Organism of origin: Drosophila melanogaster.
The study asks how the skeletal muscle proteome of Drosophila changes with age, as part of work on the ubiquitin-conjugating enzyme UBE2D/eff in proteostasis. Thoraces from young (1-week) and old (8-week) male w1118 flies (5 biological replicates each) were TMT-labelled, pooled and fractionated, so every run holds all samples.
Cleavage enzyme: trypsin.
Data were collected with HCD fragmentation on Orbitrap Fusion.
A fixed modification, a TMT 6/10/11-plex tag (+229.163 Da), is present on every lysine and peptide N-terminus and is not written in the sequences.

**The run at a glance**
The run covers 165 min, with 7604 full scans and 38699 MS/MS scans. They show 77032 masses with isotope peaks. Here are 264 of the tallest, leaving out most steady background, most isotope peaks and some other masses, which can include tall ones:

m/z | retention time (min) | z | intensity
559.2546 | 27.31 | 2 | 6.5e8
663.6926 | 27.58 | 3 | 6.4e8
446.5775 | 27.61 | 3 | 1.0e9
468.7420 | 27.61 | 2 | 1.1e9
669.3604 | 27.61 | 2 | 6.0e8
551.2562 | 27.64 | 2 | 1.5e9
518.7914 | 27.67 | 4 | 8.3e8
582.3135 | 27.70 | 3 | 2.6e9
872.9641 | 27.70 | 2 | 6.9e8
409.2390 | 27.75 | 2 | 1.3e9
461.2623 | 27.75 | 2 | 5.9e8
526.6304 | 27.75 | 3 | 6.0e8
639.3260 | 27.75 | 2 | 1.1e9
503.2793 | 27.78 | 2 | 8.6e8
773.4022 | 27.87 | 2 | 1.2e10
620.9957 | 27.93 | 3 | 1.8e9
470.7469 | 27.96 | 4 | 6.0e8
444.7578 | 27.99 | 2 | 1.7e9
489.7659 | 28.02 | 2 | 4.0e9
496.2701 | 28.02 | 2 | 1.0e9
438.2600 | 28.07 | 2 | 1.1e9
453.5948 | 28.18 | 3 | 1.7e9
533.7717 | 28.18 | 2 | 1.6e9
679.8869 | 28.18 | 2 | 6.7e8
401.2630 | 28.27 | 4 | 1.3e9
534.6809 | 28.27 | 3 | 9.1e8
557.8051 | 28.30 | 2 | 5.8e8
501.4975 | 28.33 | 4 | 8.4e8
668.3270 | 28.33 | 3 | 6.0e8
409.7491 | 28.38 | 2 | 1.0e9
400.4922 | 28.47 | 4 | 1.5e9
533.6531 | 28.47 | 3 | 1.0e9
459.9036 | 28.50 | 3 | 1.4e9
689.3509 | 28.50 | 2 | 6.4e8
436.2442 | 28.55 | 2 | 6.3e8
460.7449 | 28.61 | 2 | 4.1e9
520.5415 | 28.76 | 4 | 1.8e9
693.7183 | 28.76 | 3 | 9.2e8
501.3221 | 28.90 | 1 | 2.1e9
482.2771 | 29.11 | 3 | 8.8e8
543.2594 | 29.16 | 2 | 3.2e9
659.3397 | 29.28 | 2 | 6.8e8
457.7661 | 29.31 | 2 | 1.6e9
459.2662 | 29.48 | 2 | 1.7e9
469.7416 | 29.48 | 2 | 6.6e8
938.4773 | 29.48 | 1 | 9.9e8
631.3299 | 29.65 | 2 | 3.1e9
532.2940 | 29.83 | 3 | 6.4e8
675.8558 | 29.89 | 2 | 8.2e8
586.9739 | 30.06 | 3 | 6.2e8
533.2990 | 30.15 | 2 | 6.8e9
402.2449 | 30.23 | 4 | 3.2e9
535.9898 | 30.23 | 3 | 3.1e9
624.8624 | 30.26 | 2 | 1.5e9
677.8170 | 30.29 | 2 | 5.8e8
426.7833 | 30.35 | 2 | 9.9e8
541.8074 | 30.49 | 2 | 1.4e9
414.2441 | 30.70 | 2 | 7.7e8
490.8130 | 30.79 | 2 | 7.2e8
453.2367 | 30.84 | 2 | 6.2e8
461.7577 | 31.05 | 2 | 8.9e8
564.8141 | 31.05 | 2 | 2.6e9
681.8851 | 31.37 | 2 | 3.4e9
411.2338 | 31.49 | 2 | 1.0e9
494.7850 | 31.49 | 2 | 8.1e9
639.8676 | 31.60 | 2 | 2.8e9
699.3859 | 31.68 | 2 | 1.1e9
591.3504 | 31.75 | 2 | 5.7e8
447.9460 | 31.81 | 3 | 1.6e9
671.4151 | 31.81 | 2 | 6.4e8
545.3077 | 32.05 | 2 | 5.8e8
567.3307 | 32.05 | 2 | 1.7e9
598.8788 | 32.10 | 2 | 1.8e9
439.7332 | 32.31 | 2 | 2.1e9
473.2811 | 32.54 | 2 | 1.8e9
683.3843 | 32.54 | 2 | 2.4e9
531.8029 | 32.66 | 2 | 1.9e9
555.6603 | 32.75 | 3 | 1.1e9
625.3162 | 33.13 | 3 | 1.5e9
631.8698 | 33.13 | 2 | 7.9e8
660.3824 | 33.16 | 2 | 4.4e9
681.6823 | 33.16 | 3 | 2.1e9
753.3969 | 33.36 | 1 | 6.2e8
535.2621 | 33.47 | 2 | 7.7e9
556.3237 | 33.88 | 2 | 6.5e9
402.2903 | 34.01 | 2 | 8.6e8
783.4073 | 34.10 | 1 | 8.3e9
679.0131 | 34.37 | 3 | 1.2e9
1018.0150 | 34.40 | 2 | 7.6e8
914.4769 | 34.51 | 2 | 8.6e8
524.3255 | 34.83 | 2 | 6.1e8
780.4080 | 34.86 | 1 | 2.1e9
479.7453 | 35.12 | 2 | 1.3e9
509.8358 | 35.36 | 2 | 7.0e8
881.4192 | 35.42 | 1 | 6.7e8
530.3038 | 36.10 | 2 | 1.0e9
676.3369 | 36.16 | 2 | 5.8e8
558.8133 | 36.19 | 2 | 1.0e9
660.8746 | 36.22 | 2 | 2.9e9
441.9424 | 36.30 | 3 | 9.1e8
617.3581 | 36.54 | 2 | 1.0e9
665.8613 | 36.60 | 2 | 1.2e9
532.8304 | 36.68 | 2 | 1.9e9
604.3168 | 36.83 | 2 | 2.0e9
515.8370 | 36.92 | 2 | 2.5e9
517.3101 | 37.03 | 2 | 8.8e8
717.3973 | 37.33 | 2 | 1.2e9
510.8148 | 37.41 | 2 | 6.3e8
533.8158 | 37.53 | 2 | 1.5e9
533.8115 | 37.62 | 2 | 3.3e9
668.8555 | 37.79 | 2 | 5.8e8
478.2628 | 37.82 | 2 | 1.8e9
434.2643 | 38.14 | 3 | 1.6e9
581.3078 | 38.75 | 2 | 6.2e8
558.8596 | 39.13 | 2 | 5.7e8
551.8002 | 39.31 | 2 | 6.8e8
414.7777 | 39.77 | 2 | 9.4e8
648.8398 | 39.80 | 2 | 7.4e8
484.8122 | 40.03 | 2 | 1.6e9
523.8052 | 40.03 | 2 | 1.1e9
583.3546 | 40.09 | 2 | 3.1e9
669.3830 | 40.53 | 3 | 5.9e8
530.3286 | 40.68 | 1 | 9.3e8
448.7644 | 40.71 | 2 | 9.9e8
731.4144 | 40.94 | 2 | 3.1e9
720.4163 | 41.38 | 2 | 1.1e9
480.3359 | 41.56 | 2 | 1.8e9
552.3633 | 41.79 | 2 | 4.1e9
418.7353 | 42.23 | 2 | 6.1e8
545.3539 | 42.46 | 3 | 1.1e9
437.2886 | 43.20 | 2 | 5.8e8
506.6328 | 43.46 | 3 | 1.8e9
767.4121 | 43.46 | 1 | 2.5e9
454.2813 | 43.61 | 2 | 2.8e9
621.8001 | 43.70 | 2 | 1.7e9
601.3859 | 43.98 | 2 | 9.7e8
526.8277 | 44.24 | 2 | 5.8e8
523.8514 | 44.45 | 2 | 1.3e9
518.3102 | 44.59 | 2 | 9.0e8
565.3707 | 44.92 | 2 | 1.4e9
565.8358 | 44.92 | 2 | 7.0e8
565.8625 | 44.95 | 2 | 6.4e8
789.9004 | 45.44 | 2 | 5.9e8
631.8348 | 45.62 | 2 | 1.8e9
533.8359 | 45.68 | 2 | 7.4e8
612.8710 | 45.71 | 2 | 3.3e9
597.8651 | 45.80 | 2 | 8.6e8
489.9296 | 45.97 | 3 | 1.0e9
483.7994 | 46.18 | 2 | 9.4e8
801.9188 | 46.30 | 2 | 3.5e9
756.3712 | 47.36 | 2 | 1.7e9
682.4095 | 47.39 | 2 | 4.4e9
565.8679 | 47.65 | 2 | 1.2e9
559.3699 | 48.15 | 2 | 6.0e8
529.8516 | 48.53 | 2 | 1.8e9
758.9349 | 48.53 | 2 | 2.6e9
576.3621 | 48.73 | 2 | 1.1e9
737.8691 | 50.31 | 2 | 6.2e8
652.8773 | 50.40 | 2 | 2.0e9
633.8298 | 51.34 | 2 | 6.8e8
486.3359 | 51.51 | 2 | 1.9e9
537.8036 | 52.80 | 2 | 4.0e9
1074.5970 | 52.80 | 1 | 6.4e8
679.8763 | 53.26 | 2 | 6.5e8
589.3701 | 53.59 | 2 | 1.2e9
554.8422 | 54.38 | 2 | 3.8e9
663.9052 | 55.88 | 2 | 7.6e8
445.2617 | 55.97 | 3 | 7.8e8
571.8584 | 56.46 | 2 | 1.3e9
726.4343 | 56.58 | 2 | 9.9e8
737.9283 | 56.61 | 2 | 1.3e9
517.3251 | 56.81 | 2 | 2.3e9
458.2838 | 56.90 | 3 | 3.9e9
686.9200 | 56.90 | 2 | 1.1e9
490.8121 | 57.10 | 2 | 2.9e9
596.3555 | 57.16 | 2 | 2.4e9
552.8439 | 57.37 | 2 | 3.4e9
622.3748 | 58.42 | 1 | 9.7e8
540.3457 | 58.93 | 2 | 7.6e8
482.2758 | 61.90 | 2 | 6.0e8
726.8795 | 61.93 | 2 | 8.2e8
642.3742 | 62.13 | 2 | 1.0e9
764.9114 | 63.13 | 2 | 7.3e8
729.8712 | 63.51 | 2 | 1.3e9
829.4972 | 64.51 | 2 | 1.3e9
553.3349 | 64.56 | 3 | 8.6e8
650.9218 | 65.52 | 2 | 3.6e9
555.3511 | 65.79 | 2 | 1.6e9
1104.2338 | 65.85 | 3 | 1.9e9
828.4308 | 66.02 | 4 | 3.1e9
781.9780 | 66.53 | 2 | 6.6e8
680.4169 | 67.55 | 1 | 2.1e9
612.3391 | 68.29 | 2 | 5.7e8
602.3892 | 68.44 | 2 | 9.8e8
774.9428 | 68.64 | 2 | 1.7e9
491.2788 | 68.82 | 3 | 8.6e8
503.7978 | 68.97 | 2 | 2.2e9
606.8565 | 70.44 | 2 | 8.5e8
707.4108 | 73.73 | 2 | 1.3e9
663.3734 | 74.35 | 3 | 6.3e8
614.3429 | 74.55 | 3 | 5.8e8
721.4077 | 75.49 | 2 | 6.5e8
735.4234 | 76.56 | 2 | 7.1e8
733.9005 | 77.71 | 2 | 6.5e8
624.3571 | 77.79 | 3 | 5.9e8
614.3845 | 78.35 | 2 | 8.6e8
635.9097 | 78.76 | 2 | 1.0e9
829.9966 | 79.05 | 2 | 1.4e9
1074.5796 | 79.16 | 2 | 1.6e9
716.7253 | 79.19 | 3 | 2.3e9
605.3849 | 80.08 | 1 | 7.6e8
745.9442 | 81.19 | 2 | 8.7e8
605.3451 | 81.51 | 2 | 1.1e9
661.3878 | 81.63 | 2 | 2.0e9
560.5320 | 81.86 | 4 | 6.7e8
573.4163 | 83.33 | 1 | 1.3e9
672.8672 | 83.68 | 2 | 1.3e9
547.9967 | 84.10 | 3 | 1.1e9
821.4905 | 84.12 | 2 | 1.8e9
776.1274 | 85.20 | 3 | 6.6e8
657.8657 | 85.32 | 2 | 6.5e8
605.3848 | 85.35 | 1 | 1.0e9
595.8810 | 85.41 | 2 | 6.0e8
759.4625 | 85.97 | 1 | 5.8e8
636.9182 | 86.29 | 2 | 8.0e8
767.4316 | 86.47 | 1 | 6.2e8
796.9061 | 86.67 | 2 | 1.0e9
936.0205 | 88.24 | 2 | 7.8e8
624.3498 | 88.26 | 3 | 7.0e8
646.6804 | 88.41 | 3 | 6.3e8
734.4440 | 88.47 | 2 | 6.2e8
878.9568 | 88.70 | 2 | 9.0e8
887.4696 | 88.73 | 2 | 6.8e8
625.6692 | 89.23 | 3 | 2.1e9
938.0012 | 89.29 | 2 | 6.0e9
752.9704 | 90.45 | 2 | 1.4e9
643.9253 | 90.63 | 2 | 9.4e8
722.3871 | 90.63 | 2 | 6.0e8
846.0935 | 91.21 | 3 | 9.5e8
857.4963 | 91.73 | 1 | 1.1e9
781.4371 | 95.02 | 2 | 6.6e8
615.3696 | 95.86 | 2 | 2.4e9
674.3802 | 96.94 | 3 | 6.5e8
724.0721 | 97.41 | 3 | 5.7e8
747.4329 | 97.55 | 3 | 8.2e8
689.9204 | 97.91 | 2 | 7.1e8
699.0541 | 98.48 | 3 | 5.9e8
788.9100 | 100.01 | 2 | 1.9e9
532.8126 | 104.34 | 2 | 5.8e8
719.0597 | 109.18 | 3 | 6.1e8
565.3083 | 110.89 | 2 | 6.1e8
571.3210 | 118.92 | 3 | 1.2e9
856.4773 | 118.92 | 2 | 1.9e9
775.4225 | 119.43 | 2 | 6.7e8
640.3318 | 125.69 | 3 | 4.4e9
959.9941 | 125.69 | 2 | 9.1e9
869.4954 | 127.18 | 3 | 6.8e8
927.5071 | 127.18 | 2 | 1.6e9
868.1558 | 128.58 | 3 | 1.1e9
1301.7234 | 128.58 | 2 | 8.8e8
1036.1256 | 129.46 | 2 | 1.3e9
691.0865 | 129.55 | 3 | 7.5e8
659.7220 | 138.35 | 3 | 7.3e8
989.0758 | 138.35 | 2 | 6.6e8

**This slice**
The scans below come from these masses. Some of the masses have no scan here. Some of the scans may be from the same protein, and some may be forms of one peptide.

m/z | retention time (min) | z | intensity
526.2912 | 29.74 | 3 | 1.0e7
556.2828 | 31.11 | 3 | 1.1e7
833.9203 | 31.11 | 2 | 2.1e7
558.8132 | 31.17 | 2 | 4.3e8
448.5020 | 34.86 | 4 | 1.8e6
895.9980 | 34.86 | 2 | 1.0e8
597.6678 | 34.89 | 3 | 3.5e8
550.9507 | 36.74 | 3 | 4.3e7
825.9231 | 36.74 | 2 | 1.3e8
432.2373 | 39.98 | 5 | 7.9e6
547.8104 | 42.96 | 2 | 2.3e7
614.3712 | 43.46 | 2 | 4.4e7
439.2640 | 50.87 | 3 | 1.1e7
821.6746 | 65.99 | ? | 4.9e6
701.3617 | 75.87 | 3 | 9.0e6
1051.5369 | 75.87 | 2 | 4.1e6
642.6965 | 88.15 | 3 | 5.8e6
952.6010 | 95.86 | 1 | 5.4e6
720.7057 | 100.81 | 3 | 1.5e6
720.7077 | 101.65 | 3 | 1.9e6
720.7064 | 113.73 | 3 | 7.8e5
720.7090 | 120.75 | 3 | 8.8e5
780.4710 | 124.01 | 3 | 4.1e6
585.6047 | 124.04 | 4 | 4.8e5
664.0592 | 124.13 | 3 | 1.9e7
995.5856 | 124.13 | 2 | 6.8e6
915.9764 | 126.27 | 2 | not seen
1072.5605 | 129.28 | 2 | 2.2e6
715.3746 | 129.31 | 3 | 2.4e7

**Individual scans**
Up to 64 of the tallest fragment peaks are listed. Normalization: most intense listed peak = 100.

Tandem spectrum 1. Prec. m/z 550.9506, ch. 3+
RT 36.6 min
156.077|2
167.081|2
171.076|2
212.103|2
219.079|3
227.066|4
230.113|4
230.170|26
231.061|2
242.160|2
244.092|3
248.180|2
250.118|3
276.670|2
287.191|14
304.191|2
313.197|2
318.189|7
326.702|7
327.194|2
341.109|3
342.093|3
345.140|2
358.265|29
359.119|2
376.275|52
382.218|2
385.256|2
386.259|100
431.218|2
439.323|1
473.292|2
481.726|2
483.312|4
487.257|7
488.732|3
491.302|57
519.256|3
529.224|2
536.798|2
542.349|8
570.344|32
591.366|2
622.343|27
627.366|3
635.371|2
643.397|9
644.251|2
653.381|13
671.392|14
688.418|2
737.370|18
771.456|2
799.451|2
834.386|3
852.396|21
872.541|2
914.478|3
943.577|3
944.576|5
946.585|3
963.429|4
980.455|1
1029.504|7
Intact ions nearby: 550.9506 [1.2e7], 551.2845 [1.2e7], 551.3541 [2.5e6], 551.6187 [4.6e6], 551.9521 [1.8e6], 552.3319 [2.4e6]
Marked peaks:
386.26 b2
491.30 y2
376.28 y1
570.34 b4
358.27 a2
622.34 y3
230.17 whole tag
852.40 y5
737.37 y4
287.19 b1
671.39 b5
653.38 b5-H2O
643.40 a5
542.35 a4
1029.50 b8
963.43 y6-NH3
230.11 internal-TQ
483.31 b3
834.39 y5-H2O
244.09 internal-QD
914.48 b7
481.73 y6-H2O^2+
359.12 internal-QDD
799.45 b6
212.10 internal-TQ-H2O
473.29 y2-H2O
644.25 internal-PSTQDD
345.14 internal-TQD
231.06 internal-DD
529.22 internal-PSTQD
771.46 a6
980.46 y6
Best candidate: GVPSTQDDMDK
Confidence in the match: firm
Source protein: LD30155p (lost, Q9VN21)

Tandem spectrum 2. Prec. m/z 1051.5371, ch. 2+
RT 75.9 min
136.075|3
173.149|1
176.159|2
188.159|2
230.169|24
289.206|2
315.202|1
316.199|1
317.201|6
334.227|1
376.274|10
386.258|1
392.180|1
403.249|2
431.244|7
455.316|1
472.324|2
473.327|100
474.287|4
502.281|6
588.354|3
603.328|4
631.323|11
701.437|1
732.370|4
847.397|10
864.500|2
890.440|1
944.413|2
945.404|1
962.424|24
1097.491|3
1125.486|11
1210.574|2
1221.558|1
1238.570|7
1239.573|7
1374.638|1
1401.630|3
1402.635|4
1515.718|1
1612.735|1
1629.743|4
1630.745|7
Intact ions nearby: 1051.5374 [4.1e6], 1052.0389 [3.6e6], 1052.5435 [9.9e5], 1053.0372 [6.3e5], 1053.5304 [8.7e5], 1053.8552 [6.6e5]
Marked peaks:
473.33 y2
230.17 whole tag
962.42 b7
1125.49 b8
631.32 b4
376.27 y1
847.40 b6
1239.57 b9 M+1
1238.57 b9
1630.75 b12 M+1
431.24 b2
502.28 b3
317.20 b1
1402.64 b10 M+1
474.29 a3
732.37 b5
1629.74 b12
603.33 a4
588.35 y3
1401.63 b10
1097.49 a8
136.08 immonium Y
289.21 a1
403.25 a2
1210.57 a9
944.41 b7-H2O
864.50 y5
945.40 b7-NH3
701.44 y4
392.18 internal-DYL
455.32 y2-H2O
Best candidate: SNAETDDYLYLDPK
Confidence in the match: firm
Source protein: Protein sly1 homolog (Slh, Q24179)

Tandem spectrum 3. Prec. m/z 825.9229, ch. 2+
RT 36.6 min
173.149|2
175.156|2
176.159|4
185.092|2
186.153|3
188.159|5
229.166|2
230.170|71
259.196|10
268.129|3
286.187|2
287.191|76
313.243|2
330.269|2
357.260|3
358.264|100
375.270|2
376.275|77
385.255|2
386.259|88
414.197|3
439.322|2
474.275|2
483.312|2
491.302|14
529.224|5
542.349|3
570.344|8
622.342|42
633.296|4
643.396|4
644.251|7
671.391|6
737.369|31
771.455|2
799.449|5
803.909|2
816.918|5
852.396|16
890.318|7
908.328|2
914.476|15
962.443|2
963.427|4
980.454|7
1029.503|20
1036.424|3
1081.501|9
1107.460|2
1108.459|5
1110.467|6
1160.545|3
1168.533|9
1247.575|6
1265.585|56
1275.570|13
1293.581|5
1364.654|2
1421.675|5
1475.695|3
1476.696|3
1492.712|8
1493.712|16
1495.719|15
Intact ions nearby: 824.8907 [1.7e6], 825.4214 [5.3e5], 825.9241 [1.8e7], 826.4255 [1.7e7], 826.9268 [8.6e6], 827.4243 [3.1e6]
The same neutral mass as scan 1, in a different charge state and at about the same time. Shared peaks include scan 1's b7, b8, y1, y2, y3, y4, y5 and y6.
Marked peaks:
358.26 a2
386.26 b2
376.28 y1
287.19 b1
230.17 whole tag
1265.59 y9
622.34 y3
737.37 y4
1029.50 b8
852.40 y5
914.48 b7
491.30 y2
1275.57 b10
259.20 a1
1168.53 y8
1081.50 y7
570.34 b4
644.25 internal-PSTQDD
980.45 y6
1247.58 y9-H2O
671.39 b5
816.92 parent-H2O^2+
529.22 internal-PSTQD
799.45 b6
643.40 a5
633.30 y9^2+
963.43 y6-NH3
542.35 a4
1160.55 b9
414.20 internal-PSTQ
1364.65 y10
771.46 a6
185.09 internal-PS
483.31 b3
962.44 y6-H2O
474.28 y2-NH3
Best candidate: GVPSTQDDMDK
Confidence in the match: firm
Source protein: LD30155p (lost, Q9VN21)

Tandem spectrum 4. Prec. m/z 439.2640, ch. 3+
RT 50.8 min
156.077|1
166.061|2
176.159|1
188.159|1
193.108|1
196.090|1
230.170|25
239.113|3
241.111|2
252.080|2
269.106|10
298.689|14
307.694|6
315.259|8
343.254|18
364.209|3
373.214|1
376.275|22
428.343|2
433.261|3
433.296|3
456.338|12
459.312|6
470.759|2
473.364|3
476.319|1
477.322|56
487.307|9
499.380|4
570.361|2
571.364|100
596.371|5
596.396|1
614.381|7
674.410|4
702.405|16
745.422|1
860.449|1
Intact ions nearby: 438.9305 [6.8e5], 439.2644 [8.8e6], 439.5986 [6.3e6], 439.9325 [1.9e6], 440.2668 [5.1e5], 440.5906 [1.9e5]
Marked peaks:
571.36 b3
477.32 y2
230.17 whole tag
376.28 y1
343.25 b1
702.41 b4
298.69 y3-H2O^2+
456.34 b2
269.11 internal-MH
315.26 a1
614.38 y3
307.69 y3^2+
459.31 y2-H2O
596.37 y3-H2O
674.41 a4
364.21 y4-H2O^2+
239.11 internal-HT
433.26 parent-H2O^3+
241.11 internal-MH-CO
428.34 a2
470.76 b6^2+
373.21 y4^2+
860.45 y5
745.42 y4
Best candidate: LIDMHTK
Confidence in the match: firm
Source protein: Protein sly1 homolog (Slh, Q24179)

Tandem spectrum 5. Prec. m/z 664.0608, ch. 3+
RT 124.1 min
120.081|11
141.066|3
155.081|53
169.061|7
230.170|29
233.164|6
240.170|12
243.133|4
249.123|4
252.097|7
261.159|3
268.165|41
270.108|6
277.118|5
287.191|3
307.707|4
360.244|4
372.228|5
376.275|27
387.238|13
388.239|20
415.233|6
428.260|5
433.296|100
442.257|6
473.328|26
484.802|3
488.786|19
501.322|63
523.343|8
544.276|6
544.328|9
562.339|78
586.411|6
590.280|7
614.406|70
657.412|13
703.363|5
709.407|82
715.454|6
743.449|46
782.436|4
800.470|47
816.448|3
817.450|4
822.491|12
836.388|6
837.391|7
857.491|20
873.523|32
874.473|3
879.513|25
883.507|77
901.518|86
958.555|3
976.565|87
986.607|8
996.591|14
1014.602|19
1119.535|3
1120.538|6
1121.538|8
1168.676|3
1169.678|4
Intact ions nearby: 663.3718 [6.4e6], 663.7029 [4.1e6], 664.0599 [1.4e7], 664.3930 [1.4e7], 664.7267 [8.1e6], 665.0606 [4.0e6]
Marked peaks:
433.30 y2
976.57 y7
901.52 b7
709.41 y4
562.34 y3
883.51 b7-H2O
614.41 b4
501.32 b3
155.08 internal-PG
800.47 b6
743.45 b5
268.17 internal-IPG
873.52 a7
230.17 whole tag
376.28 y1
473.33 a3
879.51 y6
388.24 b2
488.79 y7^2+
1014.60 b8
996.59 b8-H2O
822.49 y5
120.08 immonium F
544.33 y3-H2O
986.61 a8
415.23 internal-PGLF
715.45 a5
586.41 a4
544.28 internal-PGLFE
233.16 internal-LF-CO
277.12 internal-FE
249.12 internal-FE-CO
243.13 internal-LE
1169.68 b10 M+1
360.24 a2
287.19 b1
261.16 internal-LF
958.56 y7-H2O
1168.68 b10
Best candidate: GTILEGTIPGLFEGK
Confidence in the match: firm
Source protein: Ubiquitin carboxyl-terminal hydrolase 7 (Usp7, Q9VYQ8)

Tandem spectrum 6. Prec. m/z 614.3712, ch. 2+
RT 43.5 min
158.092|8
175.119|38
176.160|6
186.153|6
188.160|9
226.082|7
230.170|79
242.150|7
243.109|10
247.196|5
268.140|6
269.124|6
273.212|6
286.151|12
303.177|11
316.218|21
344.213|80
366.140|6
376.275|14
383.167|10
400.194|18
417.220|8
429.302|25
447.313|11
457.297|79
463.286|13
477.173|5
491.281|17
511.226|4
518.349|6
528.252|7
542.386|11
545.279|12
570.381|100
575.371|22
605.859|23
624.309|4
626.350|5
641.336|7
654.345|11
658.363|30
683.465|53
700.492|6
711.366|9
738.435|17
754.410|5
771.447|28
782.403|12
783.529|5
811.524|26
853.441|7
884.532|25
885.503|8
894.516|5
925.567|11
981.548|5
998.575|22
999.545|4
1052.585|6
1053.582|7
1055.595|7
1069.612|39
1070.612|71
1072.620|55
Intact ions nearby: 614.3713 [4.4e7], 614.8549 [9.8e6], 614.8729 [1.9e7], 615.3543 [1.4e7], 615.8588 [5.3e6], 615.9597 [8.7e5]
Marked peaks:
570.38 b3
344.21 b1
230.17 whole tag
457.30 b2
683.47 b4
175.12 y1
658.36 y5
771.45 y6
811.52 b5
429.30 a2
884.53 y7
605.86 parent-NH3^2+
316.22 a1
400.19 y3-NH3
545.28 y4
286.15 y2-NH3
542.39 a3
925.57 b6
303.18 y2
243.11 internal-QN
417.22 y3
158.09 y1-NH3
528.25 y4-NH3
242.15 internal-LQ
641.34 y5-NH3
783.53 a5
Best candidate: NLILQNQR
Confidence in the match: firm
Source protein: Contactin (Cont, Q9VN14)

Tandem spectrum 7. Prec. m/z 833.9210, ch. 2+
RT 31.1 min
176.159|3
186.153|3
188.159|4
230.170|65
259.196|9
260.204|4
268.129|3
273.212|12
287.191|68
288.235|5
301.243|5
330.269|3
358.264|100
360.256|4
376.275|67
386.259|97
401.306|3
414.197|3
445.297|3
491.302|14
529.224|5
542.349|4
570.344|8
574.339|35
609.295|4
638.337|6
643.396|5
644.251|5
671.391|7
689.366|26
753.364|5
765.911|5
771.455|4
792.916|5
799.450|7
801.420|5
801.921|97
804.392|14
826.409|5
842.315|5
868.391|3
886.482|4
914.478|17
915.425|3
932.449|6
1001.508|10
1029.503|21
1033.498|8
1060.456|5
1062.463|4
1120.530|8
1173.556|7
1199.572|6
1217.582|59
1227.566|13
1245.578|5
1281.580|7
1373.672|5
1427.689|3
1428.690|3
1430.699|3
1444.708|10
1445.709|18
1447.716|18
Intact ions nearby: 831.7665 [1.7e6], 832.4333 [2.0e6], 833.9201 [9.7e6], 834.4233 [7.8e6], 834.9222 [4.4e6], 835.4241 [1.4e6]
Against scan 3, the neutral mass is about 16.00 Da heavier. Shared peaks include scan 3's b2, b4, b5, b6, b7, b8, y1 and y2. Shifted by that mass: scan 3's y3 to 638.34, y4 to 753.36, y5 to 868.39, y9 to 1281.58.
Marked peaks:
358.26 a2
801.92 parent-CH4SO^2+
386.26 b2
287.19 b1
376.28 y1
230.17 whole tag
1217.58 y9-CH4SO
574.34 y3-CH4SO
689.37 y4-CH4SO
1029.50 b8
914.48 b7
804.39 y5-CH4SO
491.30 y2
1227.57 b10-CH4SO
1001.51 a8
259.20 a1
570.34 b4
1120.53 y8-CH4SO
1033.50 y7-CH4SO
671.39 b5
799.45 b6
1281.58 y9
932.45 y6-CH4SO
638.34 y3
644.25 internal-PSTQDD
529.22 internal-PSTQD
753.36 y4
643.40 a5
886.48 a7
542.35 a4
771.46 a6
868.39 y5
414.20 internal-PSTQ
Best candidate: GVPSTQDDM(ox)DK
Confidence in the match: firm
Source protein: LD30155p (lost, Q9VN21)

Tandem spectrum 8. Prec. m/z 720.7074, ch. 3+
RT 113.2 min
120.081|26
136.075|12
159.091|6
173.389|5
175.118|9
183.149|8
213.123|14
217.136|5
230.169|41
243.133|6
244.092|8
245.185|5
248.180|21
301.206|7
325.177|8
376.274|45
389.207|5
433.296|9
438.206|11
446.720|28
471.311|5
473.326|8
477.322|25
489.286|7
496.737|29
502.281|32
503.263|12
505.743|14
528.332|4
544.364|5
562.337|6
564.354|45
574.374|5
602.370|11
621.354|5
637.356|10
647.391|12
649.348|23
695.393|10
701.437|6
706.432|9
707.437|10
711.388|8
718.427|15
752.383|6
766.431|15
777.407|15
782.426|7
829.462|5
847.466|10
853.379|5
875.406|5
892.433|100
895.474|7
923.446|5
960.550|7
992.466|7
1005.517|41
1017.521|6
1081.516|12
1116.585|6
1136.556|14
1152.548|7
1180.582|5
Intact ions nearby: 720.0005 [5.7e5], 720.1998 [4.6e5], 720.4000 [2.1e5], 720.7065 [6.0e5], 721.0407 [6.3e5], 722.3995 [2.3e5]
Marked peaks:
892.43 b6
376.27 y1
564.35 y3
1005.52 b7
230.17 whole tag
502.28 b3
120.08 immonium F
477.32 y2
649.35 b4
777.41 b5
766.43 y5
695.39 y4
244.09 internal-QD
1152.55 b8
301.21 b1
895.47 y6
243.13 internal-LE
621.35 a4
875.41 b6-NH3
Best candidate: ASNFQDLM(ox)LEAMSTK
Confidence in the match: good
Source protein: SAM50-like protein CG7639 (CG7639, Q9V784)

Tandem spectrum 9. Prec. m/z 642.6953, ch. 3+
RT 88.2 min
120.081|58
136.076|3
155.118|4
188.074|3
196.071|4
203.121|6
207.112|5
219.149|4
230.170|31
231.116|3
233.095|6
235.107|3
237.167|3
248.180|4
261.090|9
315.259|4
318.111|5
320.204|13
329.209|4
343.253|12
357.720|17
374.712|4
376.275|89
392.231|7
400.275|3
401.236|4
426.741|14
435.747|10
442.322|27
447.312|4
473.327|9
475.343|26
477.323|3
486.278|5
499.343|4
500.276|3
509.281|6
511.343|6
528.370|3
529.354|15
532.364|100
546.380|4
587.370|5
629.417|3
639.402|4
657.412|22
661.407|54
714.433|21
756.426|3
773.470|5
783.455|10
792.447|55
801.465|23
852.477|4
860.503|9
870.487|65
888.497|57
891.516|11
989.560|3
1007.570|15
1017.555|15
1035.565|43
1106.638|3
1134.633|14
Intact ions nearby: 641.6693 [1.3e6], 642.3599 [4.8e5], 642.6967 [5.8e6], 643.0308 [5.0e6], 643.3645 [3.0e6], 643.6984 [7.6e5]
Marked peaks:
532.36 y3
376.28 y1
870.49 b7-H2O
120.08 immonium F
888.50 b7
792.45 y5
661.41 y4
1035.57 b8
230.17 whole tag
442.32 b2
475.34 y2
801.47 b6
657.41 b4
714.43 b5
1007.57 a8
1017.56 b8-H2O
529.35 b3
1134.63 b9
343.25 b1
891.52 y6
783.46 b6-H2O
261.09 internal-ME
860.50 a7
511.34 b3-H2O
203.12 internal-VM-CO
233.10 internal-ME-CO
318.11 internal-MEG
773.47 a6
207.11 internal-SF-CO
639.40 b4-H2O
315.26 a1
629.42 a4
235.11 internal-SF
1106.64 a9
231.12 internal-VM
Best candidate: LVSQGSSFVMEGVK
Confidence in the match: firm
Source protein: Protein sly1 homolog (Slh, Q24179)

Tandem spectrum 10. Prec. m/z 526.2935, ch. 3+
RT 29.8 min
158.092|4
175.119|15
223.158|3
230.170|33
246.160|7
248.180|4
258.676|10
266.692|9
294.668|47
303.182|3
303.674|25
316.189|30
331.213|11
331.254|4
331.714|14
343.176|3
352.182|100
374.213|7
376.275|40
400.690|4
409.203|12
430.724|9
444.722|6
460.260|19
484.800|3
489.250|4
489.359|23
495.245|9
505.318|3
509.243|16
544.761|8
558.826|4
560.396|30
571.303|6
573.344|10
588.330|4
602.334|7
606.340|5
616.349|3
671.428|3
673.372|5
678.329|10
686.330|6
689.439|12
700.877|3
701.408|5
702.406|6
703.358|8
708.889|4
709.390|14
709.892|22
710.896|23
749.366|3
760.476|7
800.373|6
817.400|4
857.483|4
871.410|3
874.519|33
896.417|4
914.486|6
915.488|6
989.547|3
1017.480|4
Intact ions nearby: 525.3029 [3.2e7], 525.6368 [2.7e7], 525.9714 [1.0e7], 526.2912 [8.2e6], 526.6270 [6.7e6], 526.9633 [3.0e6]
Marked peaks:
352.18 b4^2+
294.67 b3^2+
376.28 y1
230.17 whole tag
874.52 y6
560.40 y3
489.36 y2
509.24 b7^2+
409.20 b5^2+
689.44 y4
703.36 b4
544.76 b8^2+
760.48 y5
800.37 b5-NH3
571.30 b3-NH3
686.33 b4-NH3
444.72 b6^2+
400.69 b5-NH3^2+
817.40 b5
588.33 b3
1017.48 b7
671.43 y4-H2O
989.55 y7
871.41 b6-NH3
343.18 b4-H2O^2+
Best candidate: RSDDNAEALK
Confidence in the match: firm
Source protein: Adenylate kinase 2 (Ak2, Q9U915)

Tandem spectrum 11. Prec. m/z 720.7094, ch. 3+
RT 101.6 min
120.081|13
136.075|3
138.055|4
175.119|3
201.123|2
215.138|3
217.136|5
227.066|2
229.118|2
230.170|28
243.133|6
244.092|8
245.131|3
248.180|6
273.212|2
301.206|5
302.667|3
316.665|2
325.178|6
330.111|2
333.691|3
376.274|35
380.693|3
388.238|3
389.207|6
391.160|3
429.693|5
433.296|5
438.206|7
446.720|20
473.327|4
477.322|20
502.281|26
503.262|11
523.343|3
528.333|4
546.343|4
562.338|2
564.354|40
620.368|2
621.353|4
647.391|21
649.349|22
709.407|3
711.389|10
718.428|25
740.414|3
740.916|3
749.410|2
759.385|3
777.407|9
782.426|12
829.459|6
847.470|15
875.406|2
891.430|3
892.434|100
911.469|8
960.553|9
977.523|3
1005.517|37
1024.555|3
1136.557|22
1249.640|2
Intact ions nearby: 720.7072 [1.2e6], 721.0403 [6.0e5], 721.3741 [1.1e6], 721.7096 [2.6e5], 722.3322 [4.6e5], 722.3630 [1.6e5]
Same precursor as scan 8, but 12 min earlier. A modification may sit on another residue here, which would move the fragments between the two sites. Shared peaks include that scan's b3, b4, b5, b6, b7, y1, y2 and y3.
Marked peaks:
892.43 b6
564.35 y3
1005.52 b7
376.27 y1
230.17 whole tag
502.28 b3
718.43 y5-CH4SO
1136.56 b8
649.35 b4
647.39 y4-CH4SO
477.32 y2
847.47 y6-CH4SO
120.08 immonium F
782.43 y5
711.39 y4
960.55 y7-CH4SO
777.41 b5
911.47 y6
244.09 internal-QD
243.13 internal-LE
301.21 b1
217.14 internal-LM-CO
546.34 y3-H2O
621.35 a4
977.52 a7
245.13 internal-LM
391.16 internal-FQD
388.24 b2
1024.56 y7
215.14 internal-LE-CO
1249.64 b9
229.12 internal-DL
749.41 a5
201.12 internal-DL-CO
875.41 b6-NH3
273.21 a1
Best candidate: ASNFQDLMLEAM(ox)STK
Confidence in the match: firm
Source protein: SAM50-like protein CG7639 (CG7639, Q9V784)

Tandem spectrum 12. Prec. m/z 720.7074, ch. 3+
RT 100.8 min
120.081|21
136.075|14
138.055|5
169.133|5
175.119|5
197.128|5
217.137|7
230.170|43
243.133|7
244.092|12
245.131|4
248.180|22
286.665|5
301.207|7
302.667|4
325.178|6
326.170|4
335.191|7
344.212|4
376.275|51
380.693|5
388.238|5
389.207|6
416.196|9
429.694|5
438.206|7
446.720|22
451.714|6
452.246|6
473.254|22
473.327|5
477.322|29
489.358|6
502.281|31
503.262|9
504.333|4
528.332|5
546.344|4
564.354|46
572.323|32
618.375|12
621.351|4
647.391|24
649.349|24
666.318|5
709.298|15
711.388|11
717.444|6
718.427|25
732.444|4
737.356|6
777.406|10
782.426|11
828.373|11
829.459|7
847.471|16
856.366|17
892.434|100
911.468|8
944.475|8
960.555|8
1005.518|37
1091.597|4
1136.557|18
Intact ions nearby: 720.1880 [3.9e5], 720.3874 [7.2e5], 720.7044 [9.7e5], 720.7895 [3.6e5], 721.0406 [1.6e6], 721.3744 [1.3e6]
Same precursor as scan 8, but 12 min earlier. A modification may sit on another residue here, which would move the fragments between the two sites. Shared peaks include that scan's b3, b4, b5, b6, b7, y1, y2 and y3.
Marked peaks:
892.43 b6
376.28 y1
564.35 y3
230.17 whole tag
1005.52 b7
502.28 b3
477.32 y2
718.43 y5-CH4SO
649.35 b4
647.39 y4-CH4SO
120.08 immonium F
1136.56 b8
847.47 y6-CH4SO
244.09 internal-QD
782.43 y5
711.39 y4
777.41 b5
960.56 y7-CH4SO
911.47 y6
243.13 internal-LE
217.14 internal-LM-CO
301.21 b1
388.24 b2
546.34 y3-H2O
621.35 a4
245.13 internal-LM
1091.60 y8-CH4SO
Best candidate: ASNFQDLMLEAM(ox)STK
Confidence in the match: firm
Source protein: SAM50-like protein CG7639 (CG7639, Q9V784)

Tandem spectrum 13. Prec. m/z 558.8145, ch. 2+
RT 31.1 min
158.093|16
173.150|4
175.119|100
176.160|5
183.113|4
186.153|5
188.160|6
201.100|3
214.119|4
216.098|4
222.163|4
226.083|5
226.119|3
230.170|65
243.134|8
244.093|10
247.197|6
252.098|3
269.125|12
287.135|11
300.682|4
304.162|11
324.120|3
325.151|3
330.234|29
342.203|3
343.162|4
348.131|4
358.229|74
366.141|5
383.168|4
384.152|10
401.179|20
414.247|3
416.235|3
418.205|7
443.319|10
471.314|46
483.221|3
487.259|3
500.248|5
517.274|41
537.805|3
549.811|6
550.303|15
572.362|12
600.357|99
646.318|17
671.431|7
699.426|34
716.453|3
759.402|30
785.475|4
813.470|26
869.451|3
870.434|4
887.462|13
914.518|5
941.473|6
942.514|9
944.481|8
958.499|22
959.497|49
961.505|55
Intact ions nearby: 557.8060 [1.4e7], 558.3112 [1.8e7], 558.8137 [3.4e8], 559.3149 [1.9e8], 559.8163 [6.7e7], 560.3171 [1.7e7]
Marked peaks:
175.12 y1
600.36 b3
358.23 b1
230.17 whole tag
471.31 b2
517.27 y4
699.43 b4
759.40 y6
330.23 a1
813.47 b5
401.18 y3-NH3
646.32 y5
158.09 y1-NH3
550.30 parent-NH3^2+
572.36 a3
287.14 y2-NH3
304.16 y2
443.32 a2
244.09 internal-NE
942.51 b6
243.13 internal-IE
418.21 y3
671.43 a4
549.81 parent-H2O^2+
914.52 a6
500.25 y4-NH3
226.08 internal-NE-H2O
214.12 internal-VN
216.10 internal-NE-CO
785.48 a5
343.16 internal-EVN
325.15 internal-EVN-H2O
342.20 internal-IEV
Best candidate: QIEVNER
Confidence in the match: firm
Source protein: Junctophilin (jp, Q966S5)

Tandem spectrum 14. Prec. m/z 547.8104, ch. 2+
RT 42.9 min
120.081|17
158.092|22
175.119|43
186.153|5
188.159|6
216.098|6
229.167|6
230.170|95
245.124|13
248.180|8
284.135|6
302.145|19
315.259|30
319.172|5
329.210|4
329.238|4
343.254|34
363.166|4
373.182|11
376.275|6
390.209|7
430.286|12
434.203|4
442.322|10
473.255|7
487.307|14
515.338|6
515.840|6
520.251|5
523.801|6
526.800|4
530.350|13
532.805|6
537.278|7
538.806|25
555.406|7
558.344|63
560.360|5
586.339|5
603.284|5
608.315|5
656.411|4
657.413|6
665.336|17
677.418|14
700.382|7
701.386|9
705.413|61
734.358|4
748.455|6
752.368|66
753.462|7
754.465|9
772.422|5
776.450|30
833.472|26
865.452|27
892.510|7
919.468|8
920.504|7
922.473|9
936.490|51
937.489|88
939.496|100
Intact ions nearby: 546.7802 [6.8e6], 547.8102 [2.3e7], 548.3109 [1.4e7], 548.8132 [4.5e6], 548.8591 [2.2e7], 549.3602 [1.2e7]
Marked peaks:
230.17 whole tag
752.37 y8
558.34 b4
705.41 b5
175.12 y1
343.25 b1
315.26 a1
776.45 b6
833.47 b7
538.81 parent-H2O^2+
158.09 y1-NH3
302.15 y3-NH3
120.08 immonium F
665.34 y7
487.31 b3
677.42 a5
245.12 y2-NH3
530.35 a4
430.29 b2
373.18 y4-NH3
892.51 a8
390.21 y4
537.28 y5
920.50 b8
748.46 a6
216.10 internal-SGA
520.25 y5-NH3
319.17 y3
608.32 y6
363.17 internal-SGAF
734.36 y8-H2O
Best candidate: LSGAFAGSR
Confidence in the match: firm
Source protein: Junctophilin (jp, Q966S5)

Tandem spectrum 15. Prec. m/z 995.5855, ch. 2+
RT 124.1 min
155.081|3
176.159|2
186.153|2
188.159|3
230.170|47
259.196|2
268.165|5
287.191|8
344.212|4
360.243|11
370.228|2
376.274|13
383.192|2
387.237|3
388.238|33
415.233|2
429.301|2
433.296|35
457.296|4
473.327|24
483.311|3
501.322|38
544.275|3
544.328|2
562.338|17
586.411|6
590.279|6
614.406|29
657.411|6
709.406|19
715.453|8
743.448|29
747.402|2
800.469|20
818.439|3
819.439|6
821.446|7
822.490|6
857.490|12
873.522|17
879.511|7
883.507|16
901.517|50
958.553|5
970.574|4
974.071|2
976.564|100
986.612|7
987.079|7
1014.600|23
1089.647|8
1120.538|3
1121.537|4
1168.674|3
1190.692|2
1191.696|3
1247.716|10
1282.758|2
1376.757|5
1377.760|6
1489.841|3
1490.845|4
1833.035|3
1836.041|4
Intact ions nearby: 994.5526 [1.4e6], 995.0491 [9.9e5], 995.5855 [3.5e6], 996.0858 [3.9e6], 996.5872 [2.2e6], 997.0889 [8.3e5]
The same neutral mass as scan 5, in a different charge state and at about the same time. Recurring here: scan 5's b10, y1, y2, y3, y4, y5, y6 and y7.
Marked peaks:
976.56 y7
901.52 b7
230.17 whole tag
501.32 b3
433.30 y2
388.24 b2
743.45 b5
614.41 b4
473.33 a3
1014.60 b8
800.47 b6
709.41 y4
873.52 a7
562.34 y3
883.51 b7-H2O
376.27 y1
360.24 a2
1247.72 y10
287.19 b1
1089.65 y8
715.45 a5
879.51 y6
586.41 a4
1377.76 y11 M+1
822.49 y5
268.17 internal-IPG
958.55 y7-H2O
1376.76 y11
1490.85 y12 M+1
1489.84 y12
1168.67 b10
544.28 internal-PGLFE
483.31 b3-H2O
155.08 internal-PG
1191.70 y9 M+1
1190.69 y9
259.20 a1
544.33 y3-H2O
370.23 b2-H2O
415.23 internal-PGLF
Best candidate: GTILEGTIPGLFEGK
Confidence in the match: firm
Source protein: Ubiquitin carboxyl-terminal hydrolase 7 (Usp7, Q9VYQ8)

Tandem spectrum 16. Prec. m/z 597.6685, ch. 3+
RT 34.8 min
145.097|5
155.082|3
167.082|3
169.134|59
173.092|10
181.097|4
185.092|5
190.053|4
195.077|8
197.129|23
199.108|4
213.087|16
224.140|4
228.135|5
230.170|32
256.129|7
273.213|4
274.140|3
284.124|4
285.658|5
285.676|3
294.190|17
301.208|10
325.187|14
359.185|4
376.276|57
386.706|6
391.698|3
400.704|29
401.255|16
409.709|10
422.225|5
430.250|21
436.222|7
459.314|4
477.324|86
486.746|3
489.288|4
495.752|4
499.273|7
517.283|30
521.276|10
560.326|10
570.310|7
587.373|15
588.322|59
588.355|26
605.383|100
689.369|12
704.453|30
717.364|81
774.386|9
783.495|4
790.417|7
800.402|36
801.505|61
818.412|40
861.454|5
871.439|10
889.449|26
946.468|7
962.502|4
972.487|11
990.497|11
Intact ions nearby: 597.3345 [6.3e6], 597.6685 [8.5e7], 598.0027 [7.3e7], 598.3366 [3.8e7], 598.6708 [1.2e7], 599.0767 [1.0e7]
Marked peaks:
605.38 y3
477.32 y2
717.36 b5
801.51 y5
588.32 b4
169.13 internal-PV-CO
376.28 y1
818.41 b6
800.40 b6-H2O
230.17 whole tag
704.45 y4
517.28 b3
889.45 b7
588.36 y3-NH3
197.13 internal-PV
430.25 b2
294.19 y3-H2O^2+
401.26 y5^2+
587.37 y3-H2O
325.19 internal-PVQ
689.37 a5
990.50 b8
972.49 b8-H2O
560.33 a4
301.21 b1
871.44 b7-H2O
173.09 internal-TA
570.31 b4-H2O
499.27 b3-H2O
790.42 a6
256.13 internal-TAT-H2O
228.14 internal-VQ
145.10 internal-TA-CO
861.45 a7
459.31 y2-H2O
962.50 a8
783.50 y5-H2O
273.21 a1
181.10 internal-TP-H2O
199.11 internal-TP
489.29 a3
274.14 internal-TAT
155.08 internal-TA-H2O
Best candidate: AESAETATPVQTK
Confidence in the match: firm
Source protein: LD30155p (lost, Q9VN21)

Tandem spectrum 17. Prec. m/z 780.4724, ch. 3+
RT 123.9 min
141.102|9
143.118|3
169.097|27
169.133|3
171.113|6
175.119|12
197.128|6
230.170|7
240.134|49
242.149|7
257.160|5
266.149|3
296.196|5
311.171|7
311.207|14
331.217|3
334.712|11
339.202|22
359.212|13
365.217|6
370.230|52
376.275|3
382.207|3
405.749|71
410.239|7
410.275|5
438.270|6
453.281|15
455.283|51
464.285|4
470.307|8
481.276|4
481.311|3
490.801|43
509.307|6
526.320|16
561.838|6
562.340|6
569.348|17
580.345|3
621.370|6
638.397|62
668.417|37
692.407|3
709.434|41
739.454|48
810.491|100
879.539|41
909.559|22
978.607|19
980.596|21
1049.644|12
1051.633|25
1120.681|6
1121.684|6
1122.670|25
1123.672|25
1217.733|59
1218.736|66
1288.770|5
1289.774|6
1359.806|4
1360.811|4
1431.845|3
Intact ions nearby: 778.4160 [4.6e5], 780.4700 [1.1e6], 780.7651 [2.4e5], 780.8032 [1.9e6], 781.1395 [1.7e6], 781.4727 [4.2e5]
Marked peaks:
810.49 b6
1218.74 y13 M+1
638.40 y6
1217.73 y13
240.13 internal-AAP
739.45 b5
879.54 y9
709.43 y7
668.42 b4
169.10 internal-AP
1051.63 b9
1123.67 b10 M+1
1122.67 b10
909.56 b7
339.20 internal-PAAV
980.60 b8
978.61 y10
569.35 b3
453.28 y4-NH3
359.21 b1
175.12 y1
1049.64 y11
141.10 internal-AP-CO
470.31 y4
230.17 whole tag
242.15 internal-VAA
311.17 internal-AAAP
171.11 internal-VA
621.37 y6-NH3
438.27 internal-PAAVV
197.13 internal-PV
1289.77 y14 M+1
1121.68 y12 M+1
365.22 internal-PAPV
509.31 internal-PAAVVA
1120.68 y12
257.16 y2-NH3
1288.77 y14
296.20 internal-PVV
1360.81 y15 M+1
464.29 internal-PAPVV
1359.81 y15
692.41 y7-NH3
169.13 internal-PV-CO
143.12 internal-VA-CO
266.15 internal-PAP
331.22 a1
Best candidate: EPLVAAVAAAPAAVVAAPAPVVR
Confidence in the match: firm
Source protein: RE04513p (Ccp84Ag, Q8MRD2)

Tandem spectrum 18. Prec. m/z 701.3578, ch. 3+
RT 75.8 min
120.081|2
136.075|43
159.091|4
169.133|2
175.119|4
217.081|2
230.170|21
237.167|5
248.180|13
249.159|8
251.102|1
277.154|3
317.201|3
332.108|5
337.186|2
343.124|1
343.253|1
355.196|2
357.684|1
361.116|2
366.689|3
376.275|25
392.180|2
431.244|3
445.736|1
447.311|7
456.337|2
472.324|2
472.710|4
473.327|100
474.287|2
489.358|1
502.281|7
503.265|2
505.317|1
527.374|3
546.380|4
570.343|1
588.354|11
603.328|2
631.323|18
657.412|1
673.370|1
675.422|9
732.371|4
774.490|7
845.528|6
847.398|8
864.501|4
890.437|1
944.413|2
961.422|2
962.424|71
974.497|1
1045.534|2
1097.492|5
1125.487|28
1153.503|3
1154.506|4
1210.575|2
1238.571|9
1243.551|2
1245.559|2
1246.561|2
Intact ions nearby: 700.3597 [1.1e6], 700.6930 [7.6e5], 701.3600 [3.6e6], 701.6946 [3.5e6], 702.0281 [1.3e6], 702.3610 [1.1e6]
Same neutral mass as scan 2, at another charge and at about the same time. Recurring here: scan 2's b6, b7, b8, b9, y1, y2, y3 and y5.
Marked peaks:
473.33 y2
962.42 b7
136.08 immonium Y
1125.49 b8
376.28 y1
230.17 whole tag
631.32 b4
588.35 y3
1238.57 b9
249.16 internal-YL-CO
847.40 b6
502.28 b3
237.17 y2^2+
1097.49 a8
332.11 internal-TDD
864.50 y5
732.37 b5
277.15 internal-YL
431.24 b2
317.20 b1
944.41 b7-H2O
392.18 internal-DYL
1210.58 a9
603.33 a4
217.08 internal-TD
474.29 a3
570.34 y3-H2O
Best candidate: SNAETDDYLYLDPK
Confidence in the match: firm
Source protein: Protein sly1 homolog (Slh, Q24179)

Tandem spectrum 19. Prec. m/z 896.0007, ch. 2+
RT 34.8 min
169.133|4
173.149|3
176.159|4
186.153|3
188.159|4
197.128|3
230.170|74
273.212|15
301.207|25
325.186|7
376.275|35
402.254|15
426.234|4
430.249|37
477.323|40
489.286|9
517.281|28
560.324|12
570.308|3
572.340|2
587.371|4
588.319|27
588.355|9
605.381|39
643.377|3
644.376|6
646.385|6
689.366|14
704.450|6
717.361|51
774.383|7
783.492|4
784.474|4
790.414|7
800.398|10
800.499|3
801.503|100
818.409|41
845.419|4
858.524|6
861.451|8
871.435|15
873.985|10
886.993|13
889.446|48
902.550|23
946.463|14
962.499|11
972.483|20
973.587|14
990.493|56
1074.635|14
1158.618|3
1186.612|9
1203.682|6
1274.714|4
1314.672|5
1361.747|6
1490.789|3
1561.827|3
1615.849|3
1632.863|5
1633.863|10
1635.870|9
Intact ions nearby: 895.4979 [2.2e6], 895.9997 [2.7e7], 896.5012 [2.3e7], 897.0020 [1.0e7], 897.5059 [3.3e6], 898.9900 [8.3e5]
The same neutral mass as scan 16, at another charge and at about the same time. The peaks in common include scan 16's b6, b7, b8, y1, y2, y3, y4 and y5.
Marked peaks:
801.50 y5
230.17 whole tag
990.49 b8
717.36 b5
889.45 b7
818.41 b6
477.32 y2
605.38 y3
430.25 b2
376.28 y1
517.28 b3
588.32 b4
301.21 b1
902.55 y6
972.48 b8-H2O
273.21 a1
402.25 a2
871.44 b7-H2O
1074.64 y8
973.59 y7
689.37 a5
886.99 parent-H2O^2+
560.32 a4
962.50 a8
800.40 b6-H2O
489.29 a3
588.36 y3-NH3
1186.61 b10
861.45 a7
790.41 a6
325.19 internal-PVQ
1361.75 y11
704.45 y4
1203.68 y9
1314.67 b11
784.47 y5-NH3
1274.71 y10
587.37 y3-H2O
783.49 y5-H2O
169.13 internal-PV-CO
426.23 internal-TPVQ
1490.79 y12
570.31 b4-H2O
197.13 internal-PV
1158.62 a10
Best candidate: AESAETATPVQTK
Confidence in the match: firm
Source protein: LD30155p (lost, Q9VN21)

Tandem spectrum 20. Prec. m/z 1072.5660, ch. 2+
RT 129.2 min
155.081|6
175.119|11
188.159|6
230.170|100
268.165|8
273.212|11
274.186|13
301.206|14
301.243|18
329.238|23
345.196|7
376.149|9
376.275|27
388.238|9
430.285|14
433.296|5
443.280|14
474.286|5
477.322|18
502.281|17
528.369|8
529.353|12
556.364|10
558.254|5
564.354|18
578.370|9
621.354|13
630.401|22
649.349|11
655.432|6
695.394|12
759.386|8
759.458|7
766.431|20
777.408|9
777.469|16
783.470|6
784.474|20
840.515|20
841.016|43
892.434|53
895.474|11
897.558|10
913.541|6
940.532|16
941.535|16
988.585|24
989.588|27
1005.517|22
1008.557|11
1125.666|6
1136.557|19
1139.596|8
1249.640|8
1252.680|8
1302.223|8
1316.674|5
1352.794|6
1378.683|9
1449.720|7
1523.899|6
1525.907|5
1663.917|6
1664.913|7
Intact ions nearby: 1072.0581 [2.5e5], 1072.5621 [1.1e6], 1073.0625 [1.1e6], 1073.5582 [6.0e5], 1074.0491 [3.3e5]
Compared with scan 8, this peptide measures about 15.98 Da lighter. The peaks in common include scan 8's b6, b7, y1, y2, y3, y4, y5 and y6. Moved by the same mass: that scan's b8 to 1136.56.
Marked peaks:
230.17 whole tag
892.43 b6
376.28 y1
1005.52 b7
766.43 y5
1136.56 b8
477.32 y2
564.35 y3
502.28 b3
301.21 b1
621.35 a4
695.39 y4
649.35 b4
1008.56 y7
895.47 y6
273.21 a1
388.24 b2
777.41 b5
1378.68 b10
1252.68 y9
1139.60 y8
1249.64 b9
1449.72 b11
474.29 a3
Best candidate: ASNFQDLMLEAMSTK
Confidence in the match: good
Source protein: SAM50-like protein CG7639 (CG7639, Q9V784)

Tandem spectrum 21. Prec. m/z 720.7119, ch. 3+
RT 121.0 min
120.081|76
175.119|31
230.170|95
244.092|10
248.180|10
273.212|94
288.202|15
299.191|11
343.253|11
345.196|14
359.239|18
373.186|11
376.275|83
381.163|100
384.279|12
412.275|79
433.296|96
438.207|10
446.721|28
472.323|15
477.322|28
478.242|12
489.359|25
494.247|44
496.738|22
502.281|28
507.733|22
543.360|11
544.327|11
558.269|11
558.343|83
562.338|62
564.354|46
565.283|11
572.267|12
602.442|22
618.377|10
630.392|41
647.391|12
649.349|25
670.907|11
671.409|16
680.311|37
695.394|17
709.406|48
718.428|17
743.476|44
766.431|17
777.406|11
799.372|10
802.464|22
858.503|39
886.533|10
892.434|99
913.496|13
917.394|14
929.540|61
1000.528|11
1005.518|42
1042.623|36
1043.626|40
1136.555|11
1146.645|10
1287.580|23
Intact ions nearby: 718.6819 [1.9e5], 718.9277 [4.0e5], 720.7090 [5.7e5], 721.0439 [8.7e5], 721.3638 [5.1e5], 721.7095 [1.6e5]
Same precursor as scan 11, but 19 min later. A modification may sit on another residue here, which would move the fragments between the two sites. The peaks in common include that scan's b3, b4, b5, b6, b7, y1, y2 and y3.
Marked peaks:
892.43 b6
230.17 whole tag
273.21 a1
376.28 y1
120.08 immonium F
564.35 y3
1005.52 b7
477.32 y2
502.28 b3
649.35 b4
695.39 y4
766.43 y5
777.41 b5
Best candidate: ASNFQDLM(ox)LEAMSTK
Confidence in the match: good
Source protein: SAM50-like protein CG7639 (CG7639, Q9V784)

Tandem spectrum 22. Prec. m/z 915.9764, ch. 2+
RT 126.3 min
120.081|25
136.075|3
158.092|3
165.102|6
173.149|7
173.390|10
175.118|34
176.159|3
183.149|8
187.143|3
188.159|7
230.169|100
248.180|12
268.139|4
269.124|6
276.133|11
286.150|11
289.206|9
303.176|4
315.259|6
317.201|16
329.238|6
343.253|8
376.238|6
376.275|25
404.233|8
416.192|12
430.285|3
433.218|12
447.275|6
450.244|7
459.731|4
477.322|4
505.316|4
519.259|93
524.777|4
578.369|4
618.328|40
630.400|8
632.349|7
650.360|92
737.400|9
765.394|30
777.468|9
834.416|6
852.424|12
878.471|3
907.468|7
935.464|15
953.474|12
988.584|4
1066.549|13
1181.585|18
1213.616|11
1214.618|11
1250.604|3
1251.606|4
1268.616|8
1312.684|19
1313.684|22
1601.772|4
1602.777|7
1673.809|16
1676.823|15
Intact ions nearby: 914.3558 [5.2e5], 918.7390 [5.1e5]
Marked peaks:
230.17 whole tag
519.26 b3
650.36 y5
618.33 b4
175.12 y1
765.39 b5
120.08 immonium F
1313.68 y11 M+1
1312.68 y11
1181.59 b9
317.20 b1
935.46 b7-H2O
1066.55 b8
953.47 b7
852.42 b6
433.22 y3-NH3
286.15 y2-NH3
276.13 internal-FQ
1214.62 y10 M+1
1213.62 y10
737.40 a5
289.21 a1
1268.62 b10
404.23 b2
450.24 y3
632.35 y5-H2O
376.24 a2
834.42 b6-H2O
1251.61 b10-H2O M+1
303.18 y2
524.78 y9-H2O^2+
1250.60 b10-H2O
878.47 y7
158.09 y1-NH3
Best candidate: SSDVFSTIDSIFQR
Confidence in the match: firm
Source protein: Adenylate kinase 2 (Ak2, Q9U915)

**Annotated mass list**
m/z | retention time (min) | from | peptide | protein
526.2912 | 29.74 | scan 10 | RSDDNAEALK | Ak2
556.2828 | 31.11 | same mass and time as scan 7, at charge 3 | GVPSTQDDM(ox)DK | lost
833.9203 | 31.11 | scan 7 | GVPSTQDDM(ox)DK | lost
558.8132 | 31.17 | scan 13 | QIEVNER | Junctophilin (Q966S5)
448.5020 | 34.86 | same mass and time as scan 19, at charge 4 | AESAETATPVQTK | lost
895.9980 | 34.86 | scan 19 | AESAETATPVQTK | lost
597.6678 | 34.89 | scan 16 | AESAETATPVQTK | lost
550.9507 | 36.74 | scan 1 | GVPSTQDDMDK | lost
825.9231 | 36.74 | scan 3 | GVPSTQDDMDK | lost
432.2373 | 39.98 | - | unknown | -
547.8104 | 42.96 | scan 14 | LSGAFAGSR | Junctophilin (Q966S5)
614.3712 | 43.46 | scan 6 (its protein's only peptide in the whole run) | NLILQNQR | Cont (rests on one peptide)
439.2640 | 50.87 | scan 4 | LIDMHTK | Slh
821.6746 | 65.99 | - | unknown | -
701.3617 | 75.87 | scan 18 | SNAETDDYLYLDPK | Slh
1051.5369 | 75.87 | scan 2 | SNAETDDYLYLDPK | Slh
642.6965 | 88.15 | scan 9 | LVSQGSSFVMEGVK | Slh
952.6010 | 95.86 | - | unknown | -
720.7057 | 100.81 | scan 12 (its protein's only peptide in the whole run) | ASNFQDLMLEAM(ox)STK | CG7639 (rests on one peptide)
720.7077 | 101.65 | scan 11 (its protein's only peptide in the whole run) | ASNFQDLMLEAM(ox)STK | CG7639 (rests on one peptide)
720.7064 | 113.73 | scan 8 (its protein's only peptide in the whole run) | ASNFQDLM(ox)LEAMSTK | CG7639 (rests on one peptide)
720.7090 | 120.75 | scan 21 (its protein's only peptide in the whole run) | ASNFQDLM(ox)LEAMSTK | CG7639 (rests on one peptide)
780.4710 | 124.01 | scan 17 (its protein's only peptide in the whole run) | EPLVAAVAAAPAAVVAAPAPVVR | Ccp84Ag (rests on one peptide)
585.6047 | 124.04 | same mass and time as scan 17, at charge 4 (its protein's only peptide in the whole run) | EPLVAAVAAAPAAVVAAPAPVVR | Ccp84Ag (rests on one peptide)
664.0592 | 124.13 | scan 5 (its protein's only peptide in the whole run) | GTILEGTIPGLFEGK | Usp7 (rests on one peptide)
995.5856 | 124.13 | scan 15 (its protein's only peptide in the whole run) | GTILEGTIPGLFEGK | Usp7 (rests on one peptide)
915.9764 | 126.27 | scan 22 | SSDVFSTIDSIFQR | Ak2
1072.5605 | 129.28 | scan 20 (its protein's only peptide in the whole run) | ASNFQDLMLEAMSTK | CG7639 (rests on one peptide)
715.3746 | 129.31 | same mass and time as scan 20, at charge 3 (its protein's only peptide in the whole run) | ASNFQDLMLEAMSTK | CG7639 (rests on one peptide)

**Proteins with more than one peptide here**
- Scans 1, 3, 7, 16 and 19: 2 peptides of LD30155p (lost, Q9VN21). These scans cover residues 431-441 and 472-484 of its 545 residues.
- Scans 2, 4, 9 and 18: 3 peptides of Protein sly1 homolog (Slh, Q24179). These scans cover residues 382-388, 509-522 and 545-558 of its 639 residues.
- Scans 10 and 22: 2 peptides of Adenylate kinase 2 (Ak2, Q9U915). These scans cover residues 178-187 and 219-232 of its 240 residues.
- Scans 13 and 14: 2 peptides of Junctophilin (jp, Q966S5). These scans cover residues 805-813 and 1005-1011 of its 1054 residues.